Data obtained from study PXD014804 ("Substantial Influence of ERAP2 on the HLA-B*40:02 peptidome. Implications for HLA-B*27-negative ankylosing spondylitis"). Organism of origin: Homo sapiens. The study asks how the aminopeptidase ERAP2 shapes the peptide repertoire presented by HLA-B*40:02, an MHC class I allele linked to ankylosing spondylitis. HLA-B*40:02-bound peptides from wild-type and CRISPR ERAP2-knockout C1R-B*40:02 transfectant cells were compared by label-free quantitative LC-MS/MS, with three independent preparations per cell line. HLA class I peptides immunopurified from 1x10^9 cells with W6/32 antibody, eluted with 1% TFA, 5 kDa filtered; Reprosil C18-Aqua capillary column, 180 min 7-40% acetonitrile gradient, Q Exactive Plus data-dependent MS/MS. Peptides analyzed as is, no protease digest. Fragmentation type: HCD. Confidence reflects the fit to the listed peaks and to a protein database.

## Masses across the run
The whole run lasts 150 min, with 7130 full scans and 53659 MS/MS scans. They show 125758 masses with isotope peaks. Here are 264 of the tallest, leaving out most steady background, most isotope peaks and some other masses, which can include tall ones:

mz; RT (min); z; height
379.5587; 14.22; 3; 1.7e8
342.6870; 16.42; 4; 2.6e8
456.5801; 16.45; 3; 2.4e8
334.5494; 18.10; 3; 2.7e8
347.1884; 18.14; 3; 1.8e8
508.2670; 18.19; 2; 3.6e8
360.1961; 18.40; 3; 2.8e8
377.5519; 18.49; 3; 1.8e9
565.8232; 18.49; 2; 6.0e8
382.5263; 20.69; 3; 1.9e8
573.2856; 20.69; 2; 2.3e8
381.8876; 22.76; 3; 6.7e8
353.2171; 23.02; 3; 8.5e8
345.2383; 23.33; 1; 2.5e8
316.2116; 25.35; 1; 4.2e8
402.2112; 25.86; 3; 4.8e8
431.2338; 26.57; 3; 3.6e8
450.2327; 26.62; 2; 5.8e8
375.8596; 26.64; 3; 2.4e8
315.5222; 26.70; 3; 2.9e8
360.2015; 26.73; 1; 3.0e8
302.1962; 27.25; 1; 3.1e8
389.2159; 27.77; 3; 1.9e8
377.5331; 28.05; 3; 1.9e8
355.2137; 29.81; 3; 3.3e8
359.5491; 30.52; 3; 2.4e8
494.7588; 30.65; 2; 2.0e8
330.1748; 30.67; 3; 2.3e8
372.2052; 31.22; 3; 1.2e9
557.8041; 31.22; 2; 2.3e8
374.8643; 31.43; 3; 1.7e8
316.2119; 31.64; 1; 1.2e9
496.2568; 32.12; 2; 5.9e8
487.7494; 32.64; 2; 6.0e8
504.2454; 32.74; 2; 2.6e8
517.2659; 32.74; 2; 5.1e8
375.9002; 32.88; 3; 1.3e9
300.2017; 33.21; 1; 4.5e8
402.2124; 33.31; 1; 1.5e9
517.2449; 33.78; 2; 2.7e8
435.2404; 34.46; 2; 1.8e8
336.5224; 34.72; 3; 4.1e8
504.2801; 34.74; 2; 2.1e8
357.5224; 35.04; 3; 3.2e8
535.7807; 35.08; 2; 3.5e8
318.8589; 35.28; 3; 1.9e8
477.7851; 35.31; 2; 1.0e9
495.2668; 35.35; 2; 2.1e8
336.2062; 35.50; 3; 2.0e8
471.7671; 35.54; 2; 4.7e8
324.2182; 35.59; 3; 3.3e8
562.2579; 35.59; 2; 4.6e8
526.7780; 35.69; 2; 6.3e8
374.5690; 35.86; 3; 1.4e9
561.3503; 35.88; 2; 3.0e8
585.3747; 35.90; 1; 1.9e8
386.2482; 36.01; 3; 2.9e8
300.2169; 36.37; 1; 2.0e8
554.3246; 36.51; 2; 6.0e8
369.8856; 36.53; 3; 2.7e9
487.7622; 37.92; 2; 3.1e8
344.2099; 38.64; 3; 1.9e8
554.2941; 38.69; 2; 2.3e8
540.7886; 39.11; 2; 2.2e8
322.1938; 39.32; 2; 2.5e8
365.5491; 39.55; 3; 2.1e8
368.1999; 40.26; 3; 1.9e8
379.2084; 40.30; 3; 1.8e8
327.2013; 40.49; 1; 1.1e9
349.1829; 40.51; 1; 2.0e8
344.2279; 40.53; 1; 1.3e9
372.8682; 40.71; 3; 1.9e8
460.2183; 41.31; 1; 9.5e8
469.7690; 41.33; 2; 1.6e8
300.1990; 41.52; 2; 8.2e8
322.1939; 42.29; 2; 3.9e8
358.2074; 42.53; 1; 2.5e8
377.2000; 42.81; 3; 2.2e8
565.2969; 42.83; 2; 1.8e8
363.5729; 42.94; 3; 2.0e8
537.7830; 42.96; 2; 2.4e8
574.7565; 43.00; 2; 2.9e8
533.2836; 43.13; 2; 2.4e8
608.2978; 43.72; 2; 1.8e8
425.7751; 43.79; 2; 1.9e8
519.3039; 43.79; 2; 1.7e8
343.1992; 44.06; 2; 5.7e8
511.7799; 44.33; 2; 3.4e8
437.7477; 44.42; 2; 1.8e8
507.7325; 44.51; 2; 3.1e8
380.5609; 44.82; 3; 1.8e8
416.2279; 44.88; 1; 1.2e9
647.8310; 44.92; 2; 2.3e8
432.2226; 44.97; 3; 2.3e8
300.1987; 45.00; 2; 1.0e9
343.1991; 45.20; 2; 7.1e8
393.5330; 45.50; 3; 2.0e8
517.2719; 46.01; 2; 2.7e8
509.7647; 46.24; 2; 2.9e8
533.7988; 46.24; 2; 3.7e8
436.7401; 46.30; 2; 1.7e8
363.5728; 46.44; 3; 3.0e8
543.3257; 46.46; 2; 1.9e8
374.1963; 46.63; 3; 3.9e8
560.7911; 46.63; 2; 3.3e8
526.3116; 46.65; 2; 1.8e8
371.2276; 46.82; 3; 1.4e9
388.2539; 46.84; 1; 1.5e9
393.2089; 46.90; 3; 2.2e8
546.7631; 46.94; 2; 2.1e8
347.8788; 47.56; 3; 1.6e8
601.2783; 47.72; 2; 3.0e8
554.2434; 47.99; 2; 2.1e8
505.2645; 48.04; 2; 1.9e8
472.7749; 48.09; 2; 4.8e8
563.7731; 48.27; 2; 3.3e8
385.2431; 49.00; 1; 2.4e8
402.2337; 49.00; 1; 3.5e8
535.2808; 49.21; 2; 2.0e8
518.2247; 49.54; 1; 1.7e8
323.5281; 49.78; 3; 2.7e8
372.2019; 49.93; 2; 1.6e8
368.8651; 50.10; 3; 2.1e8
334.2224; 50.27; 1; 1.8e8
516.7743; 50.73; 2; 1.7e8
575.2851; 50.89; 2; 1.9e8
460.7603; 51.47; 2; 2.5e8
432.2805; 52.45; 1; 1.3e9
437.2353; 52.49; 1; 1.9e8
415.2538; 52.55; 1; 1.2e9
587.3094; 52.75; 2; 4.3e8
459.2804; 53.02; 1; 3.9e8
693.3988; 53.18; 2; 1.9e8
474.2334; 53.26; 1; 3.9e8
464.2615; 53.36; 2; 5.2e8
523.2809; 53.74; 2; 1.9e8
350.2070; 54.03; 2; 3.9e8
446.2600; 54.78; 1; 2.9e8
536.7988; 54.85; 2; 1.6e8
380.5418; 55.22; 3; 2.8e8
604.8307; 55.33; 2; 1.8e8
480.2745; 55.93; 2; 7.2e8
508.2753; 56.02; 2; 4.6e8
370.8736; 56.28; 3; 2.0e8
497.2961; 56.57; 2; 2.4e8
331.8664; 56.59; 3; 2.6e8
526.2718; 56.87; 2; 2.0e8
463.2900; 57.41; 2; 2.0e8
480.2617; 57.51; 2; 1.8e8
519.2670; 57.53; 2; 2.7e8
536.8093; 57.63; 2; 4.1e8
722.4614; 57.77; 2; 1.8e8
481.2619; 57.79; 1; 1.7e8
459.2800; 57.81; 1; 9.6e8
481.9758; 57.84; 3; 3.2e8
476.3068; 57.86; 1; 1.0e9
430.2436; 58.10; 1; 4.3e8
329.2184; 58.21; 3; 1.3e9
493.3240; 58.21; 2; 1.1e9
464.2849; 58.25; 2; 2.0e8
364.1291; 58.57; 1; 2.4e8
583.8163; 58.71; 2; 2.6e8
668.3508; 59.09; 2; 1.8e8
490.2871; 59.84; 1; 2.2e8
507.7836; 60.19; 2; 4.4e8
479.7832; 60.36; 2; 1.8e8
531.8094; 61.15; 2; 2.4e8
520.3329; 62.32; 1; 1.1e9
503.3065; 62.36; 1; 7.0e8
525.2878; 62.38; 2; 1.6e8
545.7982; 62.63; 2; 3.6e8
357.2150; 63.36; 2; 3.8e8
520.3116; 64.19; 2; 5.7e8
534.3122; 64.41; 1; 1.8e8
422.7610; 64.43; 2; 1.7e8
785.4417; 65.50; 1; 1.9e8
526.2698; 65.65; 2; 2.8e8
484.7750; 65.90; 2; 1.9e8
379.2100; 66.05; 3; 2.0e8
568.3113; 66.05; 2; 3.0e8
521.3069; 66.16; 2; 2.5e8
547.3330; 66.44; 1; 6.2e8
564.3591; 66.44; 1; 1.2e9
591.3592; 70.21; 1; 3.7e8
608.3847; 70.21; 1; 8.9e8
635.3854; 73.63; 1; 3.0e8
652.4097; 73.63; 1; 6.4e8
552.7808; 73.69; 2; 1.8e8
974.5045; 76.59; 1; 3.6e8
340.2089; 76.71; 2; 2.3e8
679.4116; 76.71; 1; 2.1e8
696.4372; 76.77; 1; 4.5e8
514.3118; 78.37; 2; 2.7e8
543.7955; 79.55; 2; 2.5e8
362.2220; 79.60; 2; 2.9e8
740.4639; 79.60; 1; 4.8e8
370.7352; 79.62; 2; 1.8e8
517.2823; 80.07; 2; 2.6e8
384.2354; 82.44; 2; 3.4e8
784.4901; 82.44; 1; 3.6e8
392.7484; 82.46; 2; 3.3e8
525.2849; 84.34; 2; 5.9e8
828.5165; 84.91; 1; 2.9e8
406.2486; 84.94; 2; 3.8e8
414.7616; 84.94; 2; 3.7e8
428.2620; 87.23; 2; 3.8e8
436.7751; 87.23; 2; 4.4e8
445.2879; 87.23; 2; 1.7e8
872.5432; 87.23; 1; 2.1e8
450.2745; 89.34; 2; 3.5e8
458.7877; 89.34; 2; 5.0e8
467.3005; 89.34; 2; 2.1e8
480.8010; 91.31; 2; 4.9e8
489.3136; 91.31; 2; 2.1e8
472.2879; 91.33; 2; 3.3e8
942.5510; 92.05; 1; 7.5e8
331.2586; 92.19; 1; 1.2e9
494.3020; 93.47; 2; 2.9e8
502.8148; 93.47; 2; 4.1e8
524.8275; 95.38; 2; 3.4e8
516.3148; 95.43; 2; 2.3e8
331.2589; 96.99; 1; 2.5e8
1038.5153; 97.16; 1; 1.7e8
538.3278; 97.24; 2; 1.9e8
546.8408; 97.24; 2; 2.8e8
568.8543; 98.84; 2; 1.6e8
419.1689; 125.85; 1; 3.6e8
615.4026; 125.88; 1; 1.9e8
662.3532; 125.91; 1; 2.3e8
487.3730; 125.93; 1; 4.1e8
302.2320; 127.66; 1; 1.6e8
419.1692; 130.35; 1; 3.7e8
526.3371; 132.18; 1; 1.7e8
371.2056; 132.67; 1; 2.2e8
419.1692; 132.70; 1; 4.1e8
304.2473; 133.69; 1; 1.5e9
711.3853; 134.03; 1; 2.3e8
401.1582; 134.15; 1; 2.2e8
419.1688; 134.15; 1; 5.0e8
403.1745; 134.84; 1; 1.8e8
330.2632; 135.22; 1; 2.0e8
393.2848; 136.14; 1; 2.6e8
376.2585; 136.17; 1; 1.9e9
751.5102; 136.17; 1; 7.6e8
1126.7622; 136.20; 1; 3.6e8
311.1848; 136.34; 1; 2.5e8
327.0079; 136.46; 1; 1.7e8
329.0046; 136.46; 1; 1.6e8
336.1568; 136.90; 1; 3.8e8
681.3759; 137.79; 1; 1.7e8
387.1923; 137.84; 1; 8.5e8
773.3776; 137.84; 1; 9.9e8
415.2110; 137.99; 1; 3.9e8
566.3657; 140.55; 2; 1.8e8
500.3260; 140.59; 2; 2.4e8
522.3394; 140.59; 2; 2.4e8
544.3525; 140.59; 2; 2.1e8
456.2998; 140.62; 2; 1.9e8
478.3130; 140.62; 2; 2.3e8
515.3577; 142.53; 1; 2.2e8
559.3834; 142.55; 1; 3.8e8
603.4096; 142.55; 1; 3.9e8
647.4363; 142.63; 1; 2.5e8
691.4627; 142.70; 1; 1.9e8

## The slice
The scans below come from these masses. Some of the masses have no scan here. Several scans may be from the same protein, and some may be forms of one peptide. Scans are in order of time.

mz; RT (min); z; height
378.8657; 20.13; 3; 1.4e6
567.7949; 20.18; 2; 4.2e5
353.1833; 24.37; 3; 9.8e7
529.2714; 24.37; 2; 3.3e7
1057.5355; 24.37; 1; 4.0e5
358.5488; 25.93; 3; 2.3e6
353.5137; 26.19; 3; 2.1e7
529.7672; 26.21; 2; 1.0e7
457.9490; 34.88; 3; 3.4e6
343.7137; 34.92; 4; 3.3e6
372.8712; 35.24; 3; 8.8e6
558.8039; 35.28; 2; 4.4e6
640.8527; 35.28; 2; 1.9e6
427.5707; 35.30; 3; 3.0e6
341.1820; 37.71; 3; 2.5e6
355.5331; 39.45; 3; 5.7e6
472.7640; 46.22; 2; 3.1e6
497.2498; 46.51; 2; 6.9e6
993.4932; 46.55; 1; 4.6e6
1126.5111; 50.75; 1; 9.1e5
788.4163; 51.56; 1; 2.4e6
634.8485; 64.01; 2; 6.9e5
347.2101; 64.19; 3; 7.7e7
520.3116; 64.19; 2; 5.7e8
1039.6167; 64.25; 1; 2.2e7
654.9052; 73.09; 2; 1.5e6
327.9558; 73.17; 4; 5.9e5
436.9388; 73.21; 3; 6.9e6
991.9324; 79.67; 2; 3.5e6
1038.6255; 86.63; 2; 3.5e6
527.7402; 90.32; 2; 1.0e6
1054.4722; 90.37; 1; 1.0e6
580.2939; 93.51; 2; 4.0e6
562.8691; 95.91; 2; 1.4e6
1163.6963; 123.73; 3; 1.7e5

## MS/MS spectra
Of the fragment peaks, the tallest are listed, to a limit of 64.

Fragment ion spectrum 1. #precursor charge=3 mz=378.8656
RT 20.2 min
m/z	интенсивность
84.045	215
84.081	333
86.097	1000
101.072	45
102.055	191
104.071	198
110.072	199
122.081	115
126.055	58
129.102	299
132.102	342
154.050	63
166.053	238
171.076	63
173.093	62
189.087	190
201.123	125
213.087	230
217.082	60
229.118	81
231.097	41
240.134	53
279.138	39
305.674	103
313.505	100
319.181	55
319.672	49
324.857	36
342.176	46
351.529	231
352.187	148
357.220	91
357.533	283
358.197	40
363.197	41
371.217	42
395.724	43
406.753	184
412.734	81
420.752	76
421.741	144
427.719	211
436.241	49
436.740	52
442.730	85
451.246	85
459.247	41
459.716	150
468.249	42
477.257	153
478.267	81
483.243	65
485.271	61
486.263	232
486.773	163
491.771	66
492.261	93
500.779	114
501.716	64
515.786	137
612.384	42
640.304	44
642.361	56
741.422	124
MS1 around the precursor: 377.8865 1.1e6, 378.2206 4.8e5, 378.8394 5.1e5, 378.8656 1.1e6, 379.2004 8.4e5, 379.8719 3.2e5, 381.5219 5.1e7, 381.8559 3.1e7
Peak assignments:
m/z 166.053: y1
m/z 229.118: b2
m/z 357.220: b3
m/z 642.361: b5
m/z 741.422: b6
m/z 371.217: b6²⁺
m/z 420.752: b7²⁺
m/z 485.271: b8²⁺
m/z 231.097: y2-CH4SO
m/z 201.123: a2
m/z 357.533: precursor-CH4SO³⁺
m/z 84.045: E-H2O immonium
m/z 84.081: K-NH3 immonium
m/z 102.055: E immonium
Peptide call: VEKREVVEM(+15.99)
Certainty: very likely

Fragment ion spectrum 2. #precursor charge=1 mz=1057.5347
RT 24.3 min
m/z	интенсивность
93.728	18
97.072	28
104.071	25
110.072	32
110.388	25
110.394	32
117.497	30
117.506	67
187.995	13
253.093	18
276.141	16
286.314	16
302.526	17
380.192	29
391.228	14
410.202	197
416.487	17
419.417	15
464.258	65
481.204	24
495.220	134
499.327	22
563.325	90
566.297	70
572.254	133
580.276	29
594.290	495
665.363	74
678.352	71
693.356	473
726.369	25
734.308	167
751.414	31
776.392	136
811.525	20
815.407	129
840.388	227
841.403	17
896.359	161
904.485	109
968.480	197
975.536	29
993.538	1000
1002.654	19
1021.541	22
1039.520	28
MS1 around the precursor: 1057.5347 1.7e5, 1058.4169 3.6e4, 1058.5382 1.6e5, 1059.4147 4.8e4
Peak assignments:
m/z 464.258: y4
m/z 563.325: y5
m/z 678.352: y6
m/z 815.407: y7
m/z 380.192: b3
m/z 495.220: b4
m/z 594.290: b5
m/z 693.356: b6
m/z 840.388: b7
m/z 968.480: b8
m/z 499.327: y5-CH4SO
m/z 751.414: y7-CH4SO
m/z 776.392: b7-CH4SO
m/z 904.485: b8-CH4SO
m/z 566.297: a5
m/z 665.363: a6
m/z 993.538: precursor-CH4SO
m/z 1039.520: precursor-H2O
m/z 253.093: int. HD
m/z 481.204: int. EHDV
m/z 110.072: H immonium
Peptide call: IEHDVVM(+15.99)KA
Certainty: near certain

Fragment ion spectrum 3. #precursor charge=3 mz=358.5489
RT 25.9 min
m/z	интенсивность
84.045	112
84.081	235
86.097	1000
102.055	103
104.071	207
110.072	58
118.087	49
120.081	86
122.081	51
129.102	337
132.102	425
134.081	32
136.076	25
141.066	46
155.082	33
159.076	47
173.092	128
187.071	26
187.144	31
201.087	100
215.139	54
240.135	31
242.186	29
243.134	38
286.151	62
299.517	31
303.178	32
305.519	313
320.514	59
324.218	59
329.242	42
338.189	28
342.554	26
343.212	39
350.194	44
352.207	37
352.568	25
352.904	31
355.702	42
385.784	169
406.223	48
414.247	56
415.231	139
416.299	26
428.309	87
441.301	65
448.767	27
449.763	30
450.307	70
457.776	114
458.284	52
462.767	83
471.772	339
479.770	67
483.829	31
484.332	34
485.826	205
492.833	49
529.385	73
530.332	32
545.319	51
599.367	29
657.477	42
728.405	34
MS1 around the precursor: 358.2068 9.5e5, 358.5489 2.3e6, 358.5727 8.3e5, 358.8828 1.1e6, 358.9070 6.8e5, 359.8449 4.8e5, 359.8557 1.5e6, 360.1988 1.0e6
Peak assignments: no assignments
Peptide call: no confident match

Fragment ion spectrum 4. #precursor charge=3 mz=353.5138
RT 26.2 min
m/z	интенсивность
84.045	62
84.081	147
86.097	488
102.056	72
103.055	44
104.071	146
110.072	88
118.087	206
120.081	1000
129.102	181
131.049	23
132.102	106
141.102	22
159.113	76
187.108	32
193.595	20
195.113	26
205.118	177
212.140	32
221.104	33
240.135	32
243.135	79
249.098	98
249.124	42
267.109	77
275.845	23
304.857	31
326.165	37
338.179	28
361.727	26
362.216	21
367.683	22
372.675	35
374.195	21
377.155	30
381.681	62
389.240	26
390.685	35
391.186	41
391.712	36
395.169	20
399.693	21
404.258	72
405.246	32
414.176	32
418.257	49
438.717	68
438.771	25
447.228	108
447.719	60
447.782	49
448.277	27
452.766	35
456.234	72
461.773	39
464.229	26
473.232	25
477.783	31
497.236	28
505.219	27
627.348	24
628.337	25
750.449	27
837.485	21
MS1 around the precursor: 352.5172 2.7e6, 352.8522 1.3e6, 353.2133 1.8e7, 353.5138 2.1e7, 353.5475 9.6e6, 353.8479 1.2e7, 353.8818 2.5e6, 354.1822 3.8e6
Peak assignments:
m/z 132.102: y1
m/z 389.240: y3
m/z 391.712: y6²⁺
m/z 456.234: y7²⁺
m/z 414.176: b3
m/z 243.135: y2-H2O
m/z 627.348: y5-H2O
m/z 628.337: y5-NH3
m/z 447.228: y7-H2O²⁺
m/z 447.719: y7-NH3²⁺
m/z 391.186: b6-NH3²⁺
m/z 249.124: a2
m/z 249.098: int. EH-H2O
m/z 267.109: int. EH
m/z 377.155: int. EHQ-H2O
m/z 395.169: int. EHQ
m/z 84.045: E-H2O immonium
m/z 84.081: K-NH3 immonium
m/z 86.097: L/I immonium
m/z 102.056: E immonium
m/z 110.072: H immonium
m/z 120.081: F immonium
Peptide call: FEHQQKEL
Certainty: near certain

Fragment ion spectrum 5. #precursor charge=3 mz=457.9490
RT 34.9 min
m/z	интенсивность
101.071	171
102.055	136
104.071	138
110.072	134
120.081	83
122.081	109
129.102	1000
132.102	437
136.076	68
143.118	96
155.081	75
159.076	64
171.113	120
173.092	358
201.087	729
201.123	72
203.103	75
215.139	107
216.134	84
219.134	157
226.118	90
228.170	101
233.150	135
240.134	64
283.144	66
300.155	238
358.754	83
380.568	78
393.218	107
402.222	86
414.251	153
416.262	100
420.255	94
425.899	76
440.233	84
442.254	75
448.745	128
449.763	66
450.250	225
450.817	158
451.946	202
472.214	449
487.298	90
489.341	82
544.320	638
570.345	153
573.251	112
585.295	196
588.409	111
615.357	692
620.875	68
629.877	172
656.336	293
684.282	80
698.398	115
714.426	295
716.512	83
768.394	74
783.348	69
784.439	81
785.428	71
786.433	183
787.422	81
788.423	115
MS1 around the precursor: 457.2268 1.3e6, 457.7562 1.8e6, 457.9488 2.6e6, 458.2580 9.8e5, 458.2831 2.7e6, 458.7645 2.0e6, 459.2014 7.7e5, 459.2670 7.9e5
Peak assignments:
m/z 132.102: y1
m/z 233.150: y2
m/z 489.341: y4
m/z 588.409: y5
m/z 716.512: y6
m/z 358.754: y6²⁺
m/z 450.817: y8²⁺
m/z 472.214: b4
m/z 585.295: b5
m/z 656.336: b6
m/z 784.439: b7
m/z 442.254: b8²⁺
m/z 570.345: b10²⁺
m/z 620.875: b11²⁺
m/z 215.139: y2-H2O
m/z 451.946: precursor-H2O³⁺
m/z 300.155: int. ADL
m/z 102.055: E immonium
Peptide call: READLAKVKKTL
Certainty: near certain

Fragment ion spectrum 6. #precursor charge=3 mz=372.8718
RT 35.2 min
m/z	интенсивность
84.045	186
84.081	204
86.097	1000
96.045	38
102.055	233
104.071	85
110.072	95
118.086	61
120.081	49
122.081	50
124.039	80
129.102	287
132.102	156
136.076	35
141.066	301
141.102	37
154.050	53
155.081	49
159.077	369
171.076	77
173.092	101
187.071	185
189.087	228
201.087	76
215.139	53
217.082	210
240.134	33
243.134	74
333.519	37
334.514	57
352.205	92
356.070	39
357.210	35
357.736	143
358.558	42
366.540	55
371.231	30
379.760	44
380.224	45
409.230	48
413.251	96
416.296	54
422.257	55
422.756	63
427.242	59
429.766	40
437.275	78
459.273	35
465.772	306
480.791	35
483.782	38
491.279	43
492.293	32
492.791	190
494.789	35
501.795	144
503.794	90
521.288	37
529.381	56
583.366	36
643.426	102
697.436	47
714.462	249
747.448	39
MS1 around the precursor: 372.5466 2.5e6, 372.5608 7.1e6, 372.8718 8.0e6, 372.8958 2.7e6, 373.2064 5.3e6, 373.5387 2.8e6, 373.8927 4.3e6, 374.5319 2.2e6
Peak assignments:
m/z 132.102: y1
m/z 416.296: y3
m/z 529.381: y4
m/z 643.426: y5
m/z 714.462: y6
m/z 357.736: y6²⁺
m/z 422.257: y7²⁺
m/z 465.772: y8²⁺
m/z 187.071: b2
m/z 697.436: y6-NH3
m/z 413.251: y7-H2O²⁺
m/z 521.288: y9-H2O²⁺
m/z 159.077: a2
m/z 173.092: int. EA-CO
m/z 189.087: int. ES-CO
m/z 201.087: int. EA
m/z 217.082: int. ES
m/z 84.045: E-H2O immonium
m/z 84.081: K-NH3 immonium
m/z 86.097: L/I immonium
m/z 102.055: E immonium
Peptide call: GESEANIRKL
Certainty: near certain

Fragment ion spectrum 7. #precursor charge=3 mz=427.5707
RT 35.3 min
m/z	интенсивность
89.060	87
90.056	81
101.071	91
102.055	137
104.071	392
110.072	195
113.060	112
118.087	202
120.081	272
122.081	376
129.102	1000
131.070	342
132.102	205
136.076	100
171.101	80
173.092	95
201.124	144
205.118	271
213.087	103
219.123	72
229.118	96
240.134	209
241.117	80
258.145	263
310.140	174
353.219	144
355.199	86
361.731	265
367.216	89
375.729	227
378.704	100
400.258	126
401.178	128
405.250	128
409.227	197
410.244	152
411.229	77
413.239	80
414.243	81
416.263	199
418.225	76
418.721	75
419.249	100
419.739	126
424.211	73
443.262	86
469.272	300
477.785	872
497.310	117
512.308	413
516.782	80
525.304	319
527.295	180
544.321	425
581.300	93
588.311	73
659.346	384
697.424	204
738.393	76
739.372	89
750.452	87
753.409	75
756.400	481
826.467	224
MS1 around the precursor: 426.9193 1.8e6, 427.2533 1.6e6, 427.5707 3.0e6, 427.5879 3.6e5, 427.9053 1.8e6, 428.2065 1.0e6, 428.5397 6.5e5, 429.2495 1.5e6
Peak assignments:
m/z 132.102: y1
m/z 416.263: y3
m/z 544.321: y4
m/z 659.346: y5
m/z 756.400: y6
m/z 378.704: y6²⁺
m/z 258.145: b2
m/z 525.304: b5
m/z 527.295: y4-NH3
m/z 738.393: y6-H2O
m/z 739.372: y6-NH3
m/z 418.225: y7-H2O²⁺
m/z 418.721: y7-NH3²⁺
m/z 240.134: b2-H2O
m/z 241.117: b2-NH3
m/z 410.244: b4-H2O
m/z 497.310: a5
m/z 310.140: int. PPD
m/z 101.071: Q immonium
m/z 102.055: E immonium
Peptide call: KEGIPPDQQRL
Certainty: near certain

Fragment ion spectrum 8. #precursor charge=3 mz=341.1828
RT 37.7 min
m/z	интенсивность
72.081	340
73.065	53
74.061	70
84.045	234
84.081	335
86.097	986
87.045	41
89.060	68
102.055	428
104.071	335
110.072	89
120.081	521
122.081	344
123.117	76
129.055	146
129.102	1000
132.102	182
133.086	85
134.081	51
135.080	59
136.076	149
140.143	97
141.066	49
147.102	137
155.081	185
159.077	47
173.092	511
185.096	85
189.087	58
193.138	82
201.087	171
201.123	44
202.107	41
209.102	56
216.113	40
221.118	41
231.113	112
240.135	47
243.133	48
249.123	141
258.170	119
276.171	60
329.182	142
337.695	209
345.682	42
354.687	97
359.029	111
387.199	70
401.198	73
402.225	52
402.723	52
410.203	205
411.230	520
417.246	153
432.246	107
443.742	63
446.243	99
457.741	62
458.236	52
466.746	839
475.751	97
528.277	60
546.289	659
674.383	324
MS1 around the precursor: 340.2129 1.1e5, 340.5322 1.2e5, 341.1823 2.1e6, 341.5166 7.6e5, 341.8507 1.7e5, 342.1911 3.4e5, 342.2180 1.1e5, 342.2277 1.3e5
Peak assignments: no assignments
Peptide call: unknown

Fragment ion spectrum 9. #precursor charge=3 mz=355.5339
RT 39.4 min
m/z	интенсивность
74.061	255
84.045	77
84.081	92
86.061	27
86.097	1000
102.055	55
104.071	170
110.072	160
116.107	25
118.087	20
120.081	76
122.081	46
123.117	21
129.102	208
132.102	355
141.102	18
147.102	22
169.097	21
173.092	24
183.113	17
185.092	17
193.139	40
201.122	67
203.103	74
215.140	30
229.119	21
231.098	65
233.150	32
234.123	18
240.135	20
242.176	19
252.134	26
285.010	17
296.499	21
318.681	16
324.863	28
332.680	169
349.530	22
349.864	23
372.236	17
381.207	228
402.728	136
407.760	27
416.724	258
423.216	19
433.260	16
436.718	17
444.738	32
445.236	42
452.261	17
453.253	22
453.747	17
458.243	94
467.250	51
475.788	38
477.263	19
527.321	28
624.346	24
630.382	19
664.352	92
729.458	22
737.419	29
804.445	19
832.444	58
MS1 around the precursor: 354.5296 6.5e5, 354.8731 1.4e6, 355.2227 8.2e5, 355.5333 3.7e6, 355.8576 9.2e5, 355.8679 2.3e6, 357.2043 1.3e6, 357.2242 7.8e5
Peak assignments:
m/z 132.102: y1
m/z 233.150: y2
m/z 664.352: b5
m/z 332.680: b5²⁺
m/z 381.207: b6²⁺
m/z 832.444: b7
m/z 416.724: b7²⁺
m/z 467.250: b8²⁺
m/z 215.140: y2-H2O
m/z 203.103: b3-NH3²⁺
m/z 458.243: b8-H2O²⁺
m/z 804.445: a7
m/z 349.530: precursor-H2O³⁺
m/z 141.102: int. PA-CO
m/z 169.097: int. PA
m/z 173.092: int. AT
m/z 74.061: T immonium
m/z 84.045: E-H2O immonium
m/z 86.097: L/I immonium
m/z 102.055: E immonium
m/z 110.072: H immonium
m/z 349.864: precursor-H2O³⁺ M+1
Peptide call: HQRLEPATL
Certainty: very likely

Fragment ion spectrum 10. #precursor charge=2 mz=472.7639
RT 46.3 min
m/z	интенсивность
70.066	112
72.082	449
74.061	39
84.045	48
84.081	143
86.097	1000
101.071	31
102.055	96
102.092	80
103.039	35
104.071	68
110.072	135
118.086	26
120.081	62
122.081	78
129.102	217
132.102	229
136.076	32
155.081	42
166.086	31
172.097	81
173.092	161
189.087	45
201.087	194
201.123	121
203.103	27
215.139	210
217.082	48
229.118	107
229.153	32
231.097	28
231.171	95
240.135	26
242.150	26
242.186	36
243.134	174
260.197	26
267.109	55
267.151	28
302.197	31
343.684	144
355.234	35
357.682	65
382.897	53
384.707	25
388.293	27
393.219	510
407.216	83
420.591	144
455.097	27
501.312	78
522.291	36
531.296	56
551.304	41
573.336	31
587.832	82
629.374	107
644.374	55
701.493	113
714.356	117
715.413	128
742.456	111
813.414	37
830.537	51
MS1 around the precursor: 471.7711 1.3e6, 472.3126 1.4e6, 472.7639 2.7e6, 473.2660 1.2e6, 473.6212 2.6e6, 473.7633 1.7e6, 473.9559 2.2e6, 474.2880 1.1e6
Peak assignments:
m/z 132.102: y1
m/z 231.171: y2
m/z 267.109: b2
m/z 714.356: b6
m/z 357.682: b6²⁺
m/z 407.216: b7²⁺
m/z 72.082: V immonium
m/z 84.045: E-H2O immonium
m/z 84.081: K-NH3 immonium
m/z 86.097: L/I immonium
m/z 102.055: E immonium
m/z 110.072: H immonium
m/z 136.076: Y immonium
Peptide call: HEKYGVVI
Certainty: long shot
Competing matches: KGDHLYVL (long shot)
The evidence is split between these peptides.

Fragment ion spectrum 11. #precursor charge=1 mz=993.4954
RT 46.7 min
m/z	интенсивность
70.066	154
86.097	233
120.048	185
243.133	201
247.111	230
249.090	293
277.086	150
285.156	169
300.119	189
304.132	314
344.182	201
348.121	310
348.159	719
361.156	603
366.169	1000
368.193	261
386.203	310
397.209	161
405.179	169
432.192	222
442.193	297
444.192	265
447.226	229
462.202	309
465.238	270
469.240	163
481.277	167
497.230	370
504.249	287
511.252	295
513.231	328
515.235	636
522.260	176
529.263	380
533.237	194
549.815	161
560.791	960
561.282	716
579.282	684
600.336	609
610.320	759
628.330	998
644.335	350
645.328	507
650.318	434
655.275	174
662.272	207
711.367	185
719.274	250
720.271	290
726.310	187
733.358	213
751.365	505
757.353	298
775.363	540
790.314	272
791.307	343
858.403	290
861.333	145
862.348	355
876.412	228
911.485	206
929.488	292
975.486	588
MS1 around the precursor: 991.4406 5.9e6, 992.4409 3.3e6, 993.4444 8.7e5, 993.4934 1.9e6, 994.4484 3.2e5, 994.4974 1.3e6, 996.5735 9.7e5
Peak assignments:
m/z 366.169: y3
m/z 465.238: y4
m/z 522.260: y5
m/z 579.282: y6
m/z 650.318: y7
m/z 751.365: y8
m/z 243.133: b2
m/z 344.182: b3
m/z 529.263: b6
m/z 628.330: b7
m/z 775.363: b8
m/z 876.412: b9
m/z 348.159: y3-H2O
m/z 447.226: y4-H2O
m/z 504.249: y5-H2O
m/z 733.358: y8-H2O
m/z 511.252: b6-H2O
m/z 610.320: b7-H2O
m/z 711.367: b8-CH4SO
m/z 757.353: b8-H2O
m/z 858.403: b9-H2O
m/z 600.336: a7
m/z 929.488: precursor-CH4SO
m/z 975.486: precursor-H2O
m/z 285.156: int. AGGV
m/z 304.132: int. GVM(+15.99)
m/z 361.156: int. GGVM(+15.99)
m/z 405.179: int. GVM(+15.99)T
m/z 86.097: L/I immonium
Peptide call: IETAGGVM(+15.99)TV
Certainty: near certain

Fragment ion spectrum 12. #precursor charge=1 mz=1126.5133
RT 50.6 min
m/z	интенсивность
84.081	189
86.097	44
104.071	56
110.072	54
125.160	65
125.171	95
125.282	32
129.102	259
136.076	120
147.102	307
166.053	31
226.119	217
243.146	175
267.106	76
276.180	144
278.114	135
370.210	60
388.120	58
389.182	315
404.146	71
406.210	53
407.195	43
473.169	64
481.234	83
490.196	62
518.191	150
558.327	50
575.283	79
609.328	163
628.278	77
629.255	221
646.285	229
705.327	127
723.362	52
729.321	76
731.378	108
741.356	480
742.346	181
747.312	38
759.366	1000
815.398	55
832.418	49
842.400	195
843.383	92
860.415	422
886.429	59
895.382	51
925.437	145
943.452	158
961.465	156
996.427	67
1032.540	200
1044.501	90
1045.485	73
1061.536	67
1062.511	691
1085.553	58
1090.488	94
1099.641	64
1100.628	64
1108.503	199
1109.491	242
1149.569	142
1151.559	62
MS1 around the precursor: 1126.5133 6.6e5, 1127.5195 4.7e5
Peak assignments:
m/z 166.053: y1
m/z 267.106: y2
m/z 481.234: y4
m/z 609.328: y5
m/z 886.429: y7
m/z 404.146: b3
m/z 518.191: b4
m/z 646.285: b5
m/z 759.366: b6
m/z 860.415: b7
m/z 961.465: b8
m/z 628.278: b5-H2O
m/z 629.255: b5-NH3
m/z 741.356: b6-H2O
m/z 742.346: b6-NH3
m/z 842.400: b7-H2O
m/z 843.383: b7-NH3
m/z 943.452: b8-H2O
m/z 490.196: a4
m/z 731.378: a6
m/z 832.418: a7
m/z 1062.511: precursor-CH4SO
m/z 1108.503: precursor-H2O
m/z 1109.491: precursor-NH3
m/z 243.146: int. NK
m/z 278.114: int. YN
m/z 406.210: int. YNK
m/z 84.081: K-NH3 immonium
m/z 86.097: L/I immonium
m/z 136.076: Y immonium
Peptide call: (-17.03)-QEYNKLTTM(+15.99)
Certainty: near certain

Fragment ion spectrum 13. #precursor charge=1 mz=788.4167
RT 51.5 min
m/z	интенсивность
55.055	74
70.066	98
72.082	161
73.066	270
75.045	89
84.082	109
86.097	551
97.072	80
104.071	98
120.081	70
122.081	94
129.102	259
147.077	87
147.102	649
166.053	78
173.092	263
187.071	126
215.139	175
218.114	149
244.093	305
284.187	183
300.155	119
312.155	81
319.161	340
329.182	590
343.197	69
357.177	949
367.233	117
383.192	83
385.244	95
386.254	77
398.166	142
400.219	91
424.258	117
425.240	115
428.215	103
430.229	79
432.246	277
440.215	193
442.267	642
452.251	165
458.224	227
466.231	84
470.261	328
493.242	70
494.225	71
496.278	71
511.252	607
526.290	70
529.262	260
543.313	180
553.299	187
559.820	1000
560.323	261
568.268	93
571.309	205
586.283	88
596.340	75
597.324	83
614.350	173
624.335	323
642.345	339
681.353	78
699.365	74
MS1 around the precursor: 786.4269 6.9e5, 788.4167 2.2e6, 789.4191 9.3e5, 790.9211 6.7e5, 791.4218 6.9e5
Peak assignments:
m/z 147.077: y2
m/z 218.114: y3
m/z 319.161: y4
m/z 432.246: y5
m/z 187.071: b2
m/z 244.093: b3
m/z 357.177: b4
m/z 470.261: b5
m/z 571.309: b6
m/z 642.345: b7
m/z 699.365: b8
m/z 452.251: b5-H2O
m/z 553.299: b6-H2O
m/z 624.335: b7-H2O
m/z 681.353: b8-H2O
m/z 329.182: a4
m/z 442.267: a5
m/z 543.313: a6
m/z 614.350: a7
m/z 300.155: int. EGL
m/z 343.197: int. ITAG
m/z 385.244: int. GLIT
m/z 86.097: L/I immonium
Peptide call: GEGLITAGA
Certainty: near certain

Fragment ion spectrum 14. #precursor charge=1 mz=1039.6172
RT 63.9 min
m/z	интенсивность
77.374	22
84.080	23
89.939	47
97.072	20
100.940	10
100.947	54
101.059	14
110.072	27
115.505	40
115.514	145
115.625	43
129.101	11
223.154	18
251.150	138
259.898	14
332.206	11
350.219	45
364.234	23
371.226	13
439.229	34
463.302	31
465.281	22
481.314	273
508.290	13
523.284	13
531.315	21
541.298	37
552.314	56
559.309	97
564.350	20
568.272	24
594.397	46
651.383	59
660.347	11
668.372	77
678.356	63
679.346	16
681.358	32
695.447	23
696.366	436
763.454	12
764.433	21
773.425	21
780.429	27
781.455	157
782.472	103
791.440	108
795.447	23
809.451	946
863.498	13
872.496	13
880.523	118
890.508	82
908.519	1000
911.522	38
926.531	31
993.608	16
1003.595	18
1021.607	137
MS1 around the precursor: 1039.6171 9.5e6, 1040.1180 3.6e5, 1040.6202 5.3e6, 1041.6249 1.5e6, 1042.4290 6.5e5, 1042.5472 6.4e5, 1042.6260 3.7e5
Peak assignments:
m/z 481.314: y4
m/z 594.397: y5
m/z 695.447: y6
m/z 782.472: y7
m/z 911.522: y8
m/z 559.309: b5
m/z 696.366: b6
m/z 809.451: b7
m/z 908.519: b8
m/z 463.302: y4-H2O
m/z 541.298: b5-H2O
m/z 678.356: b6-H2O
m/z 679.346: b6-NH3
m/z 791.440: b7-H2O
m/z 890.508: b8-H2O
m/z 531.315: a5
m/z 668.372: a6
m/z 781.455: a7
m/z 880.523: a8
m/z 1021.607: precursor-H2O
m/z 223.154: int. LH-CO
m/z 251.150: int. LH
m/z 350.219: int. HLV
m/z 364.234: int. LHL
m/z 439.229: int. STLH
m/z 465.281: int. TLHL
m/z 84.080: K-NH3 immonium
m/z 110.072: H immonium
Peptide call: KESTLHLVL
Certainty: near certain

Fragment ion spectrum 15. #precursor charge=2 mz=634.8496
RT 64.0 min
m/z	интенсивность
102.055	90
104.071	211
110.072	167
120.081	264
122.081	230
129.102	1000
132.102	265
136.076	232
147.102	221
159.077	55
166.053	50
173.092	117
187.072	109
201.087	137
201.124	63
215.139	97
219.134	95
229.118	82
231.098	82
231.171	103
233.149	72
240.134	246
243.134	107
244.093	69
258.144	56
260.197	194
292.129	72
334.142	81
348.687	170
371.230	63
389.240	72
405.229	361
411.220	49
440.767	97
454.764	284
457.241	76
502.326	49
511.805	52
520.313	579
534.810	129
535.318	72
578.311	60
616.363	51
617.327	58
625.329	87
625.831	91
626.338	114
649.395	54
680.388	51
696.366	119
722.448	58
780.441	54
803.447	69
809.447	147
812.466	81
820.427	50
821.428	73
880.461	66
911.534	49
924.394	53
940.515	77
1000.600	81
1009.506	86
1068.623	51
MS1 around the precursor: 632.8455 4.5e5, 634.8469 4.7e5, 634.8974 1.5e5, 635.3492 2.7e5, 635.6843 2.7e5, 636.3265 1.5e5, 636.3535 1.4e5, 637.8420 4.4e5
Peak assignments:
m/z 132.102: y1
m/z 260.197: y2
m/z 389.240: y3
m/z 502.326: y4
m/z 649.395: y5
m/z 812.466: y6
m/z 940.515: y7
m/z 1068.623: y8
m/z 534.810: y8²⁺
m/z 201.087: b2
m/z 457.241: b4
m/z 880.461: b7
m/z 1009.506: b8
m/z 371.230: y3-H2O
m/z 173.092: a2
m/z 626.338: precursor-NH3²⁺
m/z 102.055: E immonium
m/z 120.081: F immonium
m/z 136.076: Y immonium
Peptide call: AEKQYFIEKL
Certainty: near certain

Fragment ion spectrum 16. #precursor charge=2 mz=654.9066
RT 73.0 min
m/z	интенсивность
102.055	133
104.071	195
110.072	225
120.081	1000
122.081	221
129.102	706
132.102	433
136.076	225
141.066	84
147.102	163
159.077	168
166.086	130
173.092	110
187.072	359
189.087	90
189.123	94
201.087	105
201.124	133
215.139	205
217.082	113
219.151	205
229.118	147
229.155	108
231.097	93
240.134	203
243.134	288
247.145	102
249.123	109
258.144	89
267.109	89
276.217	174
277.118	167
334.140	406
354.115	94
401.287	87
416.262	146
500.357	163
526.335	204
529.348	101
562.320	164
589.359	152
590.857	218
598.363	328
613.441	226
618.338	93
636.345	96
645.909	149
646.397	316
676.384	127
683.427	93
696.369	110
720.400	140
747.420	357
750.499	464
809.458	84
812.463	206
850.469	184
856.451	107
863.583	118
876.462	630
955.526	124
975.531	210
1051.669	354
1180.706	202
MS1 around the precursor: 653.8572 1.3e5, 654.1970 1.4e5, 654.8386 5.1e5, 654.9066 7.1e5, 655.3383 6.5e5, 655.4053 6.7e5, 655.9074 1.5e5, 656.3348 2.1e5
Relative to scan 14, this peptide measures about 269.19 Da heavier. Shared peaks include scan 14's b6 and b7. Moved by the same mass: scan 14's y4 to 750.499 (y6 here), y5 to 863.583 (y7 here), y7 to 1051.669 (y9 here), y8 to 1180.706 (y10 here).
Peak assignments:
m/z 132.102: y1
m/z 401.287: y3
m/z 500.357: y4
m/z 613.441: y5
m/z 750.499: y6
m/z 863.583: y7
m/z 1051.669: y9
m/z 526.335: y9²⁺
m/z 1180.706: y10
m/z 590.857: y10²⁺
m/z 258.144: b2
m/z 696.369: b6
m/z 809.458: b7
m/z 589.359: b10²⁺
m/z 240.134: b2-H2O
m/z 646.397: precursor-NH3²⁺
m/z 102.055: E immonium
m/z 110.072: H immonium
Peptide call: KESTLHLVLRL
Certainty: near certain

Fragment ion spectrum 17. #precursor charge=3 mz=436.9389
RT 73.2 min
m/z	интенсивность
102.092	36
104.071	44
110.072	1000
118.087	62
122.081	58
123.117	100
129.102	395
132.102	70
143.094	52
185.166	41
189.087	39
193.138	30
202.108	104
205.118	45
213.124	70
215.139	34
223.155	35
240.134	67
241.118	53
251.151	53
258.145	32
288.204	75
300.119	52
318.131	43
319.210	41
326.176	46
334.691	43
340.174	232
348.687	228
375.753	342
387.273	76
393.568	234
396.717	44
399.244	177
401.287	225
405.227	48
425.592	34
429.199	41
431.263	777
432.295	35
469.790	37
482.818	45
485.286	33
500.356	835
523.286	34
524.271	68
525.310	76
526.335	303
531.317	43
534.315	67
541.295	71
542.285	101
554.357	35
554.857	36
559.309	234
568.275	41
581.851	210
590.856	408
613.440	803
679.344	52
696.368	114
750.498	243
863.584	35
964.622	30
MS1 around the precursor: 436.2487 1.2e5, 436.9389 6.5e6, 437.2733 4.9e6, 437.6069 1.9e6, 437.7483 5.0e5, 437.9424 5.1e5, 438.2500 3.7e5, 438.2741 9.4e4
The same neutral mass as scan 16, at another charge and at about the same time. The peaks in common include scan 16's y1, y3, y4, y5, y6, y7, y9²⁺ and y10²⁺.
Peak assignments:
m/z 132.102: y1
m/z 288.204: y2
m/z 401.287: y3
m/z 500.356: y4
m/z 613.440: y5
m/z 750.498: y6
m/z 375.753: y6²⁺
m/z 863.584: y7
m/z 432.295: y7²⁺
m/z 964.622: y8
m/z 482.818: y8²⁺
m/z 526.335: y9²⁺
m/z 590.856: y10²⁺
m/z 258.145: b2
m/z 559.309: b5
m/z 696.368: b6
m/z 348.687: b6²⁺
m/z 405.227: b7²⁺
m/z 581.851: y10-H2O²⁺
m/z 240.134: b2-H2O
m/z 241.118: b2-NH3
m/z 429.199: b4-NH3
m/z 541.295: b5-H2O
m/z 542.285: b5-NH3
m/z 679.344: b6-NH3
m/z 340.174: b6-NH3²⁺
m/z 396.717: b7-NH3²⁺
m/z 531.317: a5
m/z 431.263: precursor-NH3³⁺
m/z 189.087: int. ST
m/z 215.139: int. TL
m/z 223.155: int. LH-CO
m/z 251.151: int. LH
m/z 300.119: int. EST-H2O
m/z 318.131: int. EST
m/z 110.072: H immonium
Peptide call: KESTLHLVLRL
Certainty: near certain

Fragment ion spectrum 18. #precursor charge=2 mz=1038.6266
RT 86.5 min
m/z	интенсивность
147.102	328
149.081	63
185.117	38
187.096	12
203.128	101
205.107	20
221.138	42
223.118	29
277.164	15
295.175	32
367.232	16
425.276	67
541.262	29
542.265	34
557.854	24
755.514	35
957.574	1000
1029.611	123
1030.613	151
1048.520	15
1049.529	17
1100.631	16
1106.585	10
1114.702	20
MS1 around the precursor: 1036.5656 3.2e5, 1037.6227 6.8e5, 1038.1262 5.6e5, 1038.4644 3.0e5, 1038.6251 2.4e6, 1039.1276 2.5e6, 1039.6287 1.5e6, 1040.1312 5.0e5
Peak assignments: no assignments
Peptide call: no reliable match

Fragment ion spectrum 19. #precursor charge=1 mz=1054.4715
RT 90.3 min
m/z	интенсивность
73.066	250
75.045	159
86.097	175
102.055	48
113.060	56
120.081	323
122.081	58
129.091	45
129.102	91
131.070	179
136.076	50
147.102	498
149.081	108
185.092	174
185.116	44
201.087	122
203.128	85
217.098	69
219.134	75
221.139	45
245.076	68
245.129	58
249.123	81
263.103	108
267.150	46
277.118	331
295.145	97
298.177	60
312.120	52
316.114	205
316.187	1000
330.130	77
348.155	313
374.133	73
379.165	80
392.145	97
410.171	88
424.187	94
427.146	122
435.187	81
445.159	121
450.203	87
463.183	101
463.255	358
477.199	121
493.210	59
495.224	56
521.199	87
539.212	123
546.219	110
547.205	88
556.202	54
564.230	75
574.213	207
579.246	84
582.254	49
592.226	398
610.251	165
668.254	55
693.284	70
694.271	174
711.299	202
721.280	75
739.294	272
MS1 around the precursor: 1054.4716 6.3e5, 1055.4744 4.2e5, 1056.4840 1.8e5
Peak assignments:
m/z 219.134: y2
m/z 316.187: y3
m/z 463.255: y4
m/z 277.118: b2
m/z 348.155: b3
m/z 477.199: b4
m/z 592.226: b5
m/z 739.294: b6
m/z 298.177: y3-H2O
m/z 574.213: b5-H2O
m/z 721.280: b6-H2O
m/z 249.123: a2
m/z 564.230: a5
m/z 711.299: a6
m/z 185.092: int. PS
m/z 201.087: int. EA
m/z 245.076: int. ED
m/z 245.129: int. FP
m/z 263.103: int. DF
m/z 312.120: int. EAE-H2O
m/z 316.114: int. AED
m/z 330.130: int. EAE
m/z 374.133: int. EDF-H2O
m/z 392.145: int. EDF
m/z 445.159: int. EAED
m/z 463.183: int. AEDF
m/z 86.097: L/I immonium
m/z 102.055: E immonium
m/z 120.081: F immonium
Peptide call: FEAEDFPSL
Certainty: near certain

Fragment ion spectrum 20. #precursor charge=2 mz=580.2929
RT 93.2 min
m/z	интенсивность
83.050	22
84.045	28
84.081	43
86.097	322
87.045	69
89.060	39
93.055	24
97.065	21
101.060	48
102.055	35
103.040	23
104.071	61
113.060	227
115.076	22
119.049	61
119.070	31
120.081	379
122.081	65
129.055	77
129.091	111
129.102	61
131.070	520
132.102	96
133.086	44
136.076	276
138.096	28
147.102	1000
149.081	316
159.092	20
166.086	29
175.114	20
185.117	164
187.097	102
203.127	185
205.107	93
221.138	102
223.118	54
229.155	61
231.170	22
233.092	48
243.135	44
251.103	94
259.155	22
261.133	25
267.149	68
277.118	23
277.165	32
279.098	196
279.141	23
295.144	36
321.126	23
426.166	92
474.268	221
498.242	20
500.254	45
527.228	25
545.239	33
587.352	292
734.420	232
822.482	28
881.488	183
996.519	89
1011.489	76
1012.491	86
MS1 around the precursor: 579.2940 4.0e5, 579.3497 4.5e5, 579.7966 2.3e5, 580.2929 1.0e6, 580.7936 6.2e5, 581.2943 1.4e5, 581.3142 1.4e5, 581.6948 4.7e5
Peak assignments:
m/z 132.102: y1
m/z 474.268: y4
m/z 587.352: y5
m/z 734.420: y6
m/z 881.488: y7
m/z 996.519: y8
m/z 279.098: b2
m/z 426.166: b3
m/z 243.135: y2-H2O
m/z 251.103: a2
m/z 84.045: E-H2O immonium
m/z 86.097: L/I immonium
m/z 102.055: E immonium
m/z 120.081: F immonium
m/z 136.076: Y immonium
Peptide call: YDFFIGREL
Certainty: very likely
Competing matches: YDFFLGREL (long shot)
The I/L forms fit the peaks equally well.

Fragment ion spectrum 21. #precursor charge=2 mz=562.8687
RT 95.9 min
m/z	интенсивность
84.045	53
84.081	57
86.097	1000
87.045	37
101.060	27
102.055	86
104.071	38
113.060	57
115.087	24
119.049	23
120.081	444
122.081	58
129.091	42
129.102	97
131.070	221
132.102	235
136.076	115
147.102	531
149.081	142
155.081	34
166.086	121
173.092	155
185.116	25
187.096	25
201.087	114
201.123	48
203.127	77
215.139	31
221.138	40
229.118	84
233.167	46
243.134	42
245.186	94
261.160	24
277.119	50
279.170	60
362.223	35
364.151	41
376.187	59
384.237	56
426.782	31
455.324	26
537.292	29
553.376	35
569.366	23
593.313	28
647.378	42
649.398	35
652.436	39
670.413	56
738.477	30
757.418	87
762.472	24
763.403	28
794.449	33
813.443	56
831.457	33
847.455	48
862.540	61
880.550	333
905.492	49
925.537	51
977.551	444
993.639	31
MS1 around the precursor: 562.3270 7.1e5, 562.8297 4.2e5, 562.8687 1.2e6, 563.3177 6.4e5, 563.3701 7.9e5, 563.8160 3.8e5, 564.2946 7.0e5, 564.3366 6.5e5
Peak assignments:
m/z 132.102: y1
m/z 245.186: y2
m/z 455.324: y4
m/z 229.118: b2
m/z 569.366: b5
m/z 670.413: b6
m/z 384.237: b7²⁺
m/z 880.550: b8
m/z 993.639: b9
m/z 862.540: b8-H2O
m/z 201.123: a2
m/z 84.045: E-H2O immonium
m/z 84.081: K-NH3 immonium
m/z 86.097: L/I immonium
m/z 102.055: E immonium
Peptide call: VEVKLTPLIL
Certainty: near certain

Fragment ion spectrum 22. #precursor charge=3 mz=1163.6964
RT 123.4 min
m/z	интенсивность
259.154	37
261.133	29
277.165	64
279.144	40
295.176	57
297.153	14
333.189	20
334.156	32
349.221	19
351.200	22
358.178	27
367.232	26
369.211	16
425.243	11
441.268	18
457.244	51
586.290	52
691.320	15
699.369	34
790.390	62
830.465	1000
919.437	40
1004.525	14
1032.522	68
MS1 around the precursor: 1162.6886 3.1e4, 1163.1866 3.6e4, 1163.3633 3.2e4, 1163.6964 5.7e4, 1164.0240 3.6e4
Peak assignments: no assignments
Peptide call: no reliable match

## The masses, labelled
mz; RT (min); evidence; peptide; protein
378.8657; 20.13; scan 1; VEKREVVEM(+15.99); DOCK4
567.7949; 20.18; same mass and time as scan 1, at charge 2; VEKREVVEM(+15.99); DOCK4
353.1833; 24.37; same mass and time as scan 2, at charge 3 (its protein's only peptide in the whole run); IEHDVVM(+15.99)KA; C19orf53 (rests on one peptide)
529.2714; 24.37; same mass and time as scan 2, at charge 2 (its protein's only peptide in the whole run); IEHDVVM(+15.99)KA; C19orf53 (rests on one peptide)
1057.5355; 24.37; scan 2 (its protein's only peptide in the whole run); IEHDVVM(+15.99)KA; C19orf53 (rests on one peptide)
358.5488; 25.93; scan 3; not assigned; -
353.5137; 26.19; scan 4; FEHQQKEL; HSPA8
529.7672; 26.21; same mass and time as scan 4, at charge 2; FEHQQKEL; HSPA8
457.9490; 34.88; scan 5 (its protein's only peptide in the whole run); READLAKVKKTL; TNKS (rests on one peptide)
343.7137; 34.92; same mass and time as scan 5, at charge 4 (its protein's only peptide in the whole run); READLAKVKKTL; TNKS (rests on one peptide)
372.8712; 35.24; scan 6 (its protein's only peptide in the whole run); GESEANIRKL; NSF (rests on one peptide)
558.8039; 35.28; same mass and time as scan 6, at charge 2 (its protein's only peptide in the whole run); GESEANIRKL; NSF (rests on one peptide)
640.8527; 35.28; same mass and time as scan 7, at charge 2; KEGIPPDQQRL; UBA52 (or a close relative)
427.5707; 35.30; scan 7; KEGIPPDQQRL; UBA52 (or a close relative)
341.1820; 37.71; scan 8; not assigned; -
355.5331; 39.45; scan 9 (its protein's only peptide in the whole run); HQRLEPATL; SEC22A (rests on one peptide)
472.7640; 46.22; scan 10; HEKYGVVI (only a guess); DOCK4, if the peptide is right
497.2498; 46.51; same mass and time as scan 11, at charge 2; IETAGGVM(+15.99)TV; HSPA8
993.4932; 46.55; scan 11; IETAGGVM(+15.99)TV; HSPA8
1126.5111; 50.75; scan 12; (-17.03)-QEYNKLTTM(+15.99); CEP57
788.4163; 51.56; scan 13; GEGLITAGA; RANGAP1
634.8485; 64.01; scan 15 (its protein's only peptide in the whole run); AEKQYFIEKL; NKRF (rests on one peptide)
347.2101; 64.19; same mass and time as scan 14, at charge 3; KESTLHLVL; UBA52 (or a close relative)
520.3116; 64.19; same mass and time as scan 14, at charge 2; KESTLHLVL; UBA52 (or a close relative)
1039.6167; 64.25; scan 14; KESTLHLVL; UBA52 (or a close relative)
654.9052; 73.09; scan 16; KESTLHLVLRL; UBA52 (or a close relative)
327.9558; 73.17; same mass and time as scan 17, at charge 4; KESTLHLVLRL; UBA52 (or a close relative)
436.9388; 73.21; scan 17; KESTLHLVLRL; UBA52 (or a close relative)
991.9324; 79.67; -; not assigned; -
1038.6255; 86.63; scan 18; not assigned; -
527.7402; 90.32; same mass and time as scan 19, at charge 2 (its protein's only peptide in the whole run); FEAEDFPSL; GPBP1 (rests on one peptide)
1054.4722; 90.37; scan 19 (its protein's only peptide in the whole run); FEAEDFPSL; GPBP1 (rests on one peptide)
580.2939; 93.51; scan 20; YDFFIGREL; LBR (or a close relative)
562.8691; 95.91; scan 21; VEVKLTPLIL; LBR
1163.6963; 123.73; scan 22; not assigned; -

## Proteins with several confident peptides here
- Scans 4 and 11: 2 peptides of Heat shock cognate 71 kDa protein (HSPA8, P11142). These scans cover residues 403-412 and 592-599 of its 646 residues.
- Scans 7, 14, 16 and 17: 3 peptides of Ubiquitin-ribosomal protein eL40 fusion protein (UBA52, P62987). These scans cover residues 33-43 and 63-73 of its 128 residues. Each could also come from a close relative.
- Scans 20 and 21: 2 peptides of Delta(14)-sterol reductase LBR (LBR, Q14739). These scans cover residues 113-122 and 366-374 of its 615 residues. 1 of the peptides could also come from a close relative.